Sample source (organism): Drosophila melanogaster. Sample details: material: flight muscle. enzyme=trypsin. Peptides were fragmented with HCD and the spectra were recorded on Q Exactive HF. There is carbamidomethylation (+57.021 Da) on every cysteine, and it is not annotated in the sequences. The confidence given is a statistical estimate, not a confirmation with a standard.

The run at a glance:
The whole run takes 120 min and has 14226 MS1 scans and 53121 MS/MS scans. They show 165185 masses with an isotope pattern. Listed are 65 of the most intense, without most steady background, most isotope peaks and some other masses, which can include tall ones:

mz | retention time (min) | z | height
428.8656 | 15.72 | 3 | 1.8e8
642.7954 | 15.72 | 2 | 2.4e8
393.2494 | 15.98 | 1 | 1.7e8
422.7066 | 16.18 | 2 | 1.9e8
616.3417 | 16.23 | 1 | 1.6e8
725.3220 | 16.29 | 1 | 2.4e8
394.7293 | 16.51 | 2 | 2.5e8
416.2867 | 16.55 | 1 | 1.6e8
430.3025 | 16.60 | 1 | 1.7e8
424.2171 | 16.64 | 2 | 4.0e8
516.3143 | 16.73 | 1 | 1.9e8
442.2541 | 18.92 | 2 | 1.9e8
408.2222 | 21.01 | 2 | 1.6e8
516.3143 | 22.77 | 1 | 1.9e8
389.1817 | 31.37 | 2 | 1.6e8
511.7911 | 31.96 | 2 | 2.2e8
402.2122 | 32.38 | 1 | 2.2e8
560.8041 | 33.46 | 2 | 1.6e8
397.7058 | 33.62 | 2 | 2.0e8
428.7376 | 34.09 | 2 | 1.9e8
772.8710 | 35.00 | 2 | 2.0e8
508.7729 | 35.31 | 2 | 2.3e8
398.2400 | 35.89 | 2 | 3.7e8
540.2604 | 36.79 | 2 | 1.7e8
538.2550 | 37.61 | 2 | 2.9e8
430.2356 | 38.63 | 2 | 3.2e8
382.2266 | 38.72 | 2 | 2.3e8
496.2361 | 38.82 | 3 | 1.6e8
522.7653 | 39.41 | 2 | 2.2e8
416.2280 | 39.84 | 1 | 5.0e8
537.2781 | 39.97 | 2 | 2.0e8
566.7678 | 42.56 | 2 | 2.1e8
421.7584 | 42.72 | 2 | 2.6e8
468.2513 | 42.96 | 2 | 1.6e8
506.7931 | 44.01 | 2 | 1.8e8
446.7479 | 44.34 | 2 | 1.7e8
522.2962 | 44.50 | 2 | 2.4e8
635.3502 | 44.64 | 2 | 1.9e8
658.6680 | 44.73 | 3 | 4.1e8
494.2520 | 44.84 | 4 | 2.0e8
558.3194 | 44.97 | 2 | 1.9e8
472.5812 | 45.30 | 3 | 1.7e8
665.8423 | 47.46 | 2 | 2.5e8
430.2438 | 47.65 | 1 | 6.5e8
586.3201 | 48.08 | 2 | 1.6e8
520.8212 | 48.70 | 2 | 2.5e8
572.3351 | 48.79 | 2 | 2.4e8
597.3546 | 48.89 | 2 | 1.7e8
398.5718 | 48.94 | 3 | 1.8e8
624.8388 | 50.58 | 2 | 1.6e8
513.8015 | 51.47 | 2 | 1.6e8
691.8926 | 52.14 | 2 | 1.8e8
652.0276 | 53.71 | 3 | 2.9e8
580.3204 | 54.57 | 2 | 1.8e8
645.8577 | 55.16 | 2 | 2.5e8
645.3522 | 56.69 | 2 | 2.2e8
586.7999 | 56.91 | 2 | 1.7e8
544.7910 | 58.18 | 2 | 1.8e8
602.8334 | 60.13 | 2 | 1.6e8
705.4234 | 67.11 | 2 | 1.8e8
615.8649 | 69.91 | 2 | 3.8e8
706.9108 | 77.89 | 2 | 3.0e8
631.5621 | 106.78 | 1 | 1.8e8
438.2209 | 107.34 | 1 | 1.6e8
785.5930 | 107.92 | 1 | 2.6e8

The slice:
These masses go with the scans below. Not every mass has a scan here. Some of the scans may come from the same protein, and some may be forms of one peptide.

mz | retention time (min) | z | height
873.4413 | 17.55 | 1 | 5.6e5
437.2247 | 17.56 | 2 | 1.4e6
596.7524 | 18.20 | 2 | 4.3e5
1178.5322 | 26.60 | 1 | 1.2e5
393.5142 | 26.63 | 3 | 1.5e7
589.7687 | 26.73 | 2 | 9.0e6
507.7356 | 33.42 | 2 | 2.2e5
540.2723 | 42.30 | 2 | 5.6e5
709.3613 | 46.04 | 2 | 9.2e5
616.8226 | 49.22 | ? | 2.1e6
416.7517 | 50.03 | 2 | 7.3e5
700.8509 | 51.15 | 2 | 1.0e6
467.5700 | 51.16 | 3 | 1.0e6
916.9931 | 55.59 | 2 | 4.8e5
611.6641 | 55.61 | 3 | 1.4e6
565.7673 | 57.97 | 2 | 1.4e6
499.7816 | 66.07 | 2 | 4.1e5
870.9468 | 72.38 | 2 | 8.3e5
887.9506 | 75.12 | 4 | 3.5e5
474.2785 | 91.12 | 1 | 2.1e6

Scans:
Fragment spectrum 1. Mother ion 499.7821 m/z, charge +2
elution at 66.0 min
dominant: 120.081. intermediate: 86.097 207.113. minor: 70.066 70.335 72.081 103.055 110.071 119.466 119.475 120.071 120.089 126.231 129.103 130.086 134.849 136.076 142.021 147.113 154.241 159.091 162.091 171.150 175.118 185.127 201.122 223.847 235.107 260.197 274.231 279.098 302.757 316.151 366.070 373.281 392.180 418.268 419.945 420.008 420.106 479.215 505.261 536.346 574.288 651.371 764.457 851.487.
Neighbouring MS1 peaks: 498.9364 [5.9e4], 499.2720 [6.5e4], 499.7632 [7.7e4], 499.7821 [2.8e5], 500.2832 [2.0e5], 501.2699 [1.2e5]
Candidates, best first:
- FSIDYLLK: 99%
Fragment matches:
86.097 Imm-L/I
120.081 Imm-F
129.103 y1-H2O
130.086 y1-NH3
136.076 Imm-Y
147.113 y1
201.122 int. SI
207.113 a2
235.107 b2
260.197 y2
279.098 int. DY
316.151 int. SID
373.281 y3
392.180 int. IDY
479.215 int. SIDY
536.346 y4
651.371 y5
764.457 y6
851.487 y7

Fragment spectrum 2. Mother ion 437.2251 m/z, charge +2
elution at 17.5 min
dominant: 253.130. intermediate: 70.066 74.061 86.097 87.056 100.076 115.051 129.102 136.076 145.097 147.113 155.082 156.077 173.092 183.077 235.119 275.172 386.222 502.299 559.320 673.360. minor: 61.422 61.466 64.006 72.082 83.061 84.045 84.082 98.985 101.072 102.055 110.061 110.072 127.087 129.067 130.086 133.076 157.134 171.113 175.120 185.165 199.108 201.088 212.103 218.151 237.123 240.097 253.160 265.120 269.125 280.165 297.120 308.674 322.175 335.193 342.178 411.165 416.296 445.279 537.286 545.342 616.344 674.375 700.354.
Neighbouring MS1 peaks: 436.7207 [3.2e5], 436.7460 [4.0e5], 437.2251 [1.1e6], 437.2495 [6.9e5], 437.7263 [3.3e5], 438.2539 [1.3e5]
Candidates, best first:
- EAGGGGGLGAK: 99%
Fragment matches:
84.045 Imm-E-H2O
84.082 Imm-K-NH3
86.097 Imm-L/I
102.055 a1
129.102 y1-H2O
130.086 y1-NH3
147.113 y1
173.092 a2
183.077 b2-H2O
201.088 b2
218.151 y2
240.097 b3-H2O
275.172 y3
280.165 y7++
297.120 b4-H2O
308.674 y8++
411.165 b6-H2O
445.279 y5
502.299 y6
559.320 y7
616.344 y8
673.360 y9

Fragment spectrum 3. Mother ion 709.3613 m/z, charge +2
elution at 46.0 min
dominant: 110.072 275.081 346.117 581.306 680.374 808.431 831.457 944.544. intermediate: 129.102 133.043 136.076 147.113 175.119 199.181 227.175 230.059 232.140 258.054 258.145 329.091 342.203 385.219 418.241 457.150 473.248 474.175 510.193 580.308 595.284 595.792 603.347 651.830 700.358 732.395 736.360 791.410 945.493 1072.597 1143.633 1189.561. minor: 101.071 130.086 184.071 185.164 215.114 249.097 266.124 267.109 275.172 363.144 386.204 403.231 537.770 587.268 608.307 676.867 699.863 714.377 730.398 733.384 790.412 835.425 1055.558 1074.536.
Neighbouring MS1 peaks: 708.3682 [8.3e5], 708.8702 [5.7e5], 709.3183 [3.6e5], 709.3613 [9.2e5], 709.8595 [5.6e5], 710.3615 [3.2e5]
Candidates, best first:
- CNAQLVESLQQK: 99%
Fragment matches:
101.071 Imm-Q
129.102 y1-H2O
130.086 y1-NH3
133.043 a1
147.113 y1
258.054 b2-NH3
258.145 y2-NH3
275.081 b2
275.172 y2
329.091 b3-NH3
346.117 b3
385.219 y3-H2O
386.204 y3-NH3
403.231 y3
457.150 b4-NH3
474.175 b4
587.268 b5
603.347 y5
700.358 parent-H2O++
714.377 y6-H2O
732.395 y6
831.457 y7
944.544 y8
1072.597 y9
1143.633 y10
Probable co-eluting peptide: LLDEHQVYSVGR/2 at m/z 708.37, with y1 175.119, b2 227.175, y2 232.140, b3 342.203, y4 418.241, y5 581.306, b5 608.307, y6 680.374, b6 736.360, y7 808.431, y8 945.493, y9 1074.536, y10 1189.561

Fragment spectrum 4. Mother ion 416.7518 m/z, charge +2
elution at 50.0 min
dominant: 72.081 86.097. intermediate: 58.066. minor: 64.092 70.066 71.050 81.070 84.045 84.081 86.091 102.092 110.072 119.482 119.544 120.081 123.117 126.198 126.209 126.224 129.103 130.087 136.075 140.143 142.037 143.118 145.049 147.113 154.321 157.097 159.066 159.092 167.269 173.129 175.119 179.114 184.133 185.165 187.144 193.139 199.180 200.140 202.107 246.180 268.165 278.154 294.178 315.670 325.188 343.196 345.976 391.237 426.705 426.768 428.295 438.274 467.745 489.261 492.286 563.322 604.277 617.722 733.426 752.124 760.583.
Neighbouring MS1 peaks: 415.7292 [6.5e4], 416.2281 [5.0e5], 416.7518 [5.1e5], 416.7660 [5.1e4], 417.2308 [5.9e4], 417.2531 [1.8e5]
Candidates, best first:
- VGLATIMK: 99%
Fragment matches:
72.081 Imm-V
84.081 Imm-K-NH3
86.097 Imm-L/I
129.103 a2
130.087 y1-NH3
147.113 y1
157.097 b2
278.154 y2
343.196 int. GLAT
391.237 y3
492.286 y4
563.322 y5
733.426 y7

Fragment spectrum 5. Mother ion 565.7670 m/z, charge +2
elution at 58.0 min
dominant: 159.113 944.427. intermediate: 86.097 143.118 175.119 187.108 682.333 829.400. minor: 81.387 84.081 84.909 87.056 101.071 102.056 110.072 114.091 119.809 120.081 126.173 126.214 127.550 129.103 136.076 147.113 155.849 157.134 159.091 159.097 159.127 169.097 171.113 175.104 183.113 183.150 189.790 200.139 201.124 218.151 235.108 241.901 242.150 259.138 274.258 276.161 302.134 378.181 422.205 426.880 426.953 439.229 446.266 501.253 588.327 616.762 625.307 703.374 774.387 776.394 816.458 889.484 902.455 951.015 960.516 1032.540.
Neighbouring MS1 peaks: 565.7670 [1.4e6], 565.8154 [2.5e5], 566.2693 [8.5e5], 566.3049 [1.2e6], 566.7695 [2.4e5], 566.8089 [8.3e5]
Candidates, best first:
- SVDFGWYTR: 99%
Fragment matches:
120.081 Imm-F
136.076 Imm-Y
159.091 Imm-W
159.113 a2
169.097 b2-H2O
175.119 y1
187.108 b2
259.138 y2-NH3
302.134 b3
422.205 y3-NH3
439.229 y3
625.307 y4
682.333 y5
829.400 y6
944.427 y7
Probable co-eluting peptide: GIALGCLGLEK/2 at m/z 565.81, with y1 147.113, b2 171.113, b3 242.150, y7 776.394, y8 889.484, y9 960.516

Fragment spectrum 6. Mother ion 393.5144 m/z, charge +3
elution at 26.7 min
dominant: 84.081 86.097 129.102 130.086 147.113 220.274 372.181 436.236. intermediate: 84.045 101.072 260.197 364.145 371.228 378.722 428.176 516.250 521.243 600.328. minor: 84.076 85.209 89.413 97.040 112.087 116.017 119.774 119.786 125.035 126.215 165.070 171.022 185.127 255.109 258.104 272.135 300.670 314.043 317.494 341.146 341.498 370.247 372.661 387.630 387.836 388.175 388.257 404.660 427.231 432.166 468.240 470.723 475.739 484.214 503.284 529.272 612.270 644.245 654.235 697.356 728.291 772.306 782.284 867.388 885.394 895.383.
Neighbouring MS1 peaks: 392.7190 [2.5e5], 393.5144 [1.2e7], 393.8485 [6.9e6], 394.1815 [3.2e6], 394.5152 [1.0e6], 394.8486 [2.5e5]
Candidates, best first:
- M[Oxidation]CDRPDQLK: 99%
Fragment matches:
84.045 Imm-Q-NH3
84.081 Imm-K-NH3
86.097 Imm-L/I
101.072 Imm-Q
112.087 Imm-R-NH3
129.102 y1-H2O
130.086 y1-NH3
147.113 y1
260.197 y2
300.670 y5++
341.146 int. PDQ
370.247 y3-H2O
371.228 y3-NH3
372.181 parent-CH4SO+++
378.722 y6++
387.630 b6-NH3++
387.836 parent-NH3+++
388.257 y3
427.231 y7-H2O++
432.166 int. CDR
436.236 y7++
484.214 int. DRPD
503.284 y4
516.250 y8++
600.328 y5

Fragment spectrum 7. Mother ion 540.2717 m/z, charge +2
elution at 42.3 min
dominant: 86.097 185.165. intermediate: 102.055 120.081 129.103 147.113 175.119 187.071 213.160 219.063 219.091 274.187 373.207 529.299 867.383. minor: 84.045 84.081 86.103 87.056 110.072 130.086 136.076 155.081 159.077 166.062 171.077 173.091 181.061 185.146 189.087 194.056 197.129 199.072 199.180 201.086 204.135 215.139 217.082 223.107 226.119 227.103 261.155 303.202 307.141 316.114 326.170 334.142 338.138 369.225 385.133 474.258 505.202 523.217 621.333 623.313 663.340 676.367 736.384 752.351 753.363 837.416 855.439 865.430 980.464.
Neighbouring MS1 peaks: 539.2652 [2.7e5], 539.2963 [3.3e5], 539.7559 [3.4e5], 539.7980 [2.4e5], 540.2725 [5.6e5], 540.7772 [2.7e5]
Candidates, best first:
- VIDEAYDVR: 99%
Fragment matches:
84.045 Imm-E-H2O
86.097 Imm-L/I
102.055 Imm-E
136.076 Imm-Y
173.091 int. EA-CO
175.119 y1
185.165 a2
201.086 int. EA
213.160 b2
274.187 y2
316.114 int. DEA
623.313 y5
752.351 y6
867.383 y7
980.464 y8

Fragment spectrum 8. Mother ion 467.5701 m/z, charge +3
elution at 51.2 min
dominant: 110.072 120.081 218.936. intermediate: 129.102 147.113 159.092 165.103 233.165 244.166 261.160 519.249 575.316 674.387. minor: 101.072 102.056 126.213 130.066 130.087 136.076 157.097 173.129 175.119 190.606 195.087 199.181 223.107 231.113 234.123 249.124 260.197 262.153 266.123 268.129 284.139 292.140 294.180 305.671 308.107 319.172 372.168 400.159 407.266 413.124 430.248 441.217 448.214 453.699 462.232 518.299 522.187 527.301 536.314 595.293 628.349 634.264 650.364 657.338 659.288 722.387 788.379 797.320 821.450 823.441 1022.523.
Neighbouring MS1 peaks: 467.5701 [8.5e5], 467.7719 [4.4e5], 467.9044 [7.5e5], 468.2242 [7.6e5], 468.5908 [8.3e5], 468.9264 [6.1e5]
Candidates, best first:
- SPGHAQTWEFLK: 99%
Fragment matches:
101.072 Imm-Q
102.056 Imm-E
110.072 Imm-H
120.081 Imm-F
129.102 y1-H2O
130.087 y1-NH3
147.113 y1
157.097 a2
159.092 Imm-W
260.197 y2
266.123 int. GHA
292.140 int. PGH
407.266 y3
518.299 y4-H2O
536.314 y4
657.338 y11++
722.387 y5
823.441 y6
1022.523 y8

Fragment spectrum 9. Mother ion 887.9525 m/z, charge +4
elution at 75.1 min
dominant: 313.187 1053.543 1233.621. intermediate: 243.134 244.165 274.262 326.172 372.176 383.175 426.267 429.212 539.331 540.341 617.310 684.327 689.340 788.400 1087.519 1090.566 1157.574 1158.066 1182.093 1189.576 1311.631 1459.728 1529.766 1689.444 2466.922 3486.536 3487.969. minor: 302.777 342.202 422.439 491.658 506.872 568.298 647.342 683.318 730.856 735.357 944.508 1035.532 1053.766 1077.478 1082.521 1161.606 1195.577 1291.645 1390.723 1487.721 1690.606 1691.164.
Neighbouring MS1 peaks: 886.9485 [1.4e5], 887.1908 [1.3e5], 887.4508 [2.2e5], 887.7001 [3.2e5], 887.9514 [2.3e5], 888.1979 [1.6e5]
Candidates, best first:
- QAIILGAEESGYPSVVHGMFPEGGFALVSHFNGK with an M+3 precursor: 60%
- another sequence or form: 40%
Fragment matches:
313.187 b3
426.267 b4
617.310 y12++
689.340 y6
788.400 y7
1157.574 y22++
1158.066 y22++ 13C
1233.621 y12
1459.728 y14

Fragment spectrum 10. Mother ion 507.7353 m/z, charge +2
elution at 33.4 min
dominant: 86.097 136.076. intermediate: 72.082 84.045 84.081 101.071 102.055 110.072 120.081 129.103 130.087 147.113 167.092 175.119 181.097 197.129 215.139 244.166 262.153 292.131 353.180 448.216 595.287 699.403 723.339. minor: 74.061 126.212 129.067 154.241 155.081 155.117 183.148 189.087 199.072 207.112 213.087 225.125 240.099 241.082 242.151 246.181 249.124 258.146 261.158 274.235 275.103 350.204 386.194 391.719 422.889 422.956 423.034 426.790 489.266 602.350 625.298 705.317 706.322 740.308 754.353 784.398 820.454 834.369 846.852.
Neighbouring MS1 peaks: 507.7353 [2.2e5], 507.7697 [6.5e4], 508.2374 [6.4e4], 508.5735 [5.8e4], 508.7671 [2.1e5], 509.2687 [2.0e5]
Candidates, best first:
- YQQFGESR: 98%
Fragment matches:
84.045 Imm-E-H2O
101.071 Imm-Q
102.055 Imm-E
120.081 Imm-F
136.076 Imm-Y
175.119 y1
262.153 y2
275.103 b2-NH3
292.131 b2
448.216 y4
595.287 y5
706.322 y6-NH3
723.339 y6
834.369 y7-NH3

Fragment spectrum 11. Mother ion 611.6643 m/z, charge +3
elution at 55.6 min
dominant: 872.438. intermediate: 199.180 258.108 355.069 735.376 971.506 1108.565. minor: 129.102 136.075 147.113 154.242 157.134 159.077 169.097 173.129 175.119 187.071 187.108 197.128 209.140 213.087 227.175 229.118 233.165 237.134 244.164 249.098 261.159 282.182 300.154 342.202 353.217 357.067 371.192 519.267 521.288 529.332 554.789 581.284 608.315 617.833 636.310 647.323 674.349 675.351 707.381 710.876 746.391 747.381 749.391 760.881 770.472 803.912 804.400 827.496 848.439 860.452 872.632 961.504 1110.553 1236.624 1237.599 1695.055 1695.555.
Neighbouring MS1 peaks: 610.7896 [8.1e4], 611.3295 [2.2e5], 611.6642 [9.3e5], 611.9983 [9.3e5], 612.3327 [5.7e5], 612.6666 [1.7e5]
Candidates, best first:
- ILDAALQHVPQQGWTR: 99%
Fragment matches:
159.077 int. DA-CO
175.119 y1
187.071 int. DA
197.128 int. VP
199.180 a2
209.140 int. HV-CO
227.175 b2
229.118 int. LD
237.134 int. HV
258.108 int. DAA
300.154 int. LDA
342.202 b3
371.192 int. LDAA
519.267 y4
521.288 b10-NH3++
554.789 y9++
647.323 y5
675.351 y11++
710.876 y12++
746.391 y13++
803.912 y14++
860.452 y15++
872.438 y7
971.506 y8
1108.565 y9
1236.624 y10

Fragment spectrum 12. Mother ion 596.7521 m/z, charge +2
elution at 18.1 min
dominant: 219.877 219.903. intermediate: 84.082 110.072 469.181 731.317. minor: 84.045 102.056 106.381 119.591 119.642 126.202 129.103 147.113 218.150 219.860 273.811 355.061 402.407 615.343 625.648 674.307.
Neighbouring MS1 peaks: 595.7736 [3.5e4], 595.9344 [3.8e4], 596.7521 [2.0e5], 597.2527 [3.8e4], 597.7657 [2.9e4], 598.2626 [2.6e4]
Candidates, best first:
- GSESTGPEDDAK: 90%
Fragment matches:
84.045 Imm-E-H2O
84.082 Imm-K-NH3
102.056 Imm-E
129.103 y1-H2O
147.113 y1
218.150 y2
674.307 y6
731.317 y7

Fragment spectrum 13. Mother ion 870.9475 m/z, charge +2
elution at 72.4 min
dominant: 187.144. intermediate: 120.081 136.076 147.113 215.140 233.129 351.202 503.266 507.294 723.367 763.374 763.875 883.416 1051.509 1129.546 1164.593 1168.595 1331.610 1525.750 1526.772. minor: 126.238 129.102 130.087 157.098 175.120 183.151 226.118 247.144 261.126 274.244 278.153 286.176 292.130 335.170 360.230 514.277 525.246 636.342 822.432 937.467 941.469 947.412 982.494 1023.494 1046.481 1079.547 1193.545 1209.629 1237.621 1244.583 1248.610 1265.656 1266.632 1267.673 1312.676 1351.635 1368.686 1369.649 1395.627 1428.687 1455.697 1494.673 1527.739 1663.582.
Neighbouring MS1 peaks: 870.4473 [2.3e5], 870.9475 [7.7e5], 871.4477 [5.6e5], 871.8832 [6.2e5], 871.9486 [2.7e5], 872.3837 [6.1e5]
Candidates, best first:
- TLASGFLNDVSEGVGFK: 99%
Fragment matches:
120.081 Imm-F
129.102 y1-H2O
130.087 y1-NH3
147.113 y1
157.098 int. GV
187.144 a2
215.140 b2
286.176 b3
292.130 int. SGF
351.202 y3
507.294 y5
636.342 y6
723.367 y7
763.875 y15++
822.432 y8
937.467 y9
1051.509 y10
1164.593 y11
1351.635 y13-NH3
1368.686 y13
1455.697 y14
1526.772 y15

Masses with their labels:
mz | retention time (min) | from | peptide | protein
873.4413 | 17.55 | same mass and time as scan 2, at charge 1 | EAGGGGGLGAK | Coq9
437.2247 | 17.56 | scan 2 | EAGGGGGLGAK | Coq9
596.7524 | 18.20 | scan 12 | GSESTGPEDDAK | Coq9
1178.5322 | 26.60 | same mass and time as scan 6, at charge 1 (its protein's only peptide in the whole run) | M[Oxidation]CDRPDQLK | Mlc1 (rests on one peptide)
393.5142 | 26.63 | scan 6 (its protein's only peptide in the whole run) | M[Oxidation]CDRPDQLK | Mlc1 (rests on one peptide)
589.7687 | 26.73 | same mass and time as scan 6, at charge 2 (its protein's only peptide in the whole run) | M[Oxidation]CDRPDQLK | Mlc1 (rests on one peptide)
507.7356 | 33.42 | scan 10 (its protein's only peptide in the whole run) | YQQFGESR | grass (rests on one peptide)
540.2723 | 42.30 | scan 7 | VIDEAYDVR | Cht2
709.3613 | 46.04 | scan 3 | CNAQLVESLQQK | Coq9
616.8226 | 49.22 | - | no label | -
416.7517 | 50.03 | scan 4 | VGLATIMK | Coq9
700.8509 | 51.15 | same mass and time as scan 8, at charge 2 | SPGHAQTWEFLK | Coq9
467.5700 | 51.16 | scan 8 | SPGHAQTWEFLK | Coq9
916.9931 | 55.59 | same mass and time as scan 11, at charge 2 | ILDAALQHVPQQGWTR | Coq9
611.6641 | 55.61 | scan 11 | ILDAALQHVPQQGWTR | Coq9
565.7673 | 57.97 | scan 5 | SVDFGWYTR | Coq9
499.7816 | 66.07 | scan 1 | FSIDYLLK | Cht2
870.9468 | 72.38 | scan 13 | TLASGFLNDVSEGVGFK | Cht2
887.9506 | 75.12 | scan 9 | QAIILGAEESGYPSVVHGMFPEGGFALVSHFNGK with an M+3 precursor (uncertain) | Coq9, if the peptide is right
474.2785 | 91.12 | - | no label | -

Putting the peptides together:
- Scans 1, 7 and 13: 3 peptides of Probable chitinase 2 (Cht2, Q9W092). These scans cover residues 211-219, 261-268 and 289-305 of its 484 residues.
- Scans 2, 3, 4, 5, 8, 11 and 12: 7 peptides of Ubiquinone biosynthesis protein COQ9, mitochondrial (Coq9, Q8MKN0). These scans cover residues 80-102, 113-128, 163-174, 242-250, 252-259 and 270-281 of its 326 residues. Scan 9 may belong here too.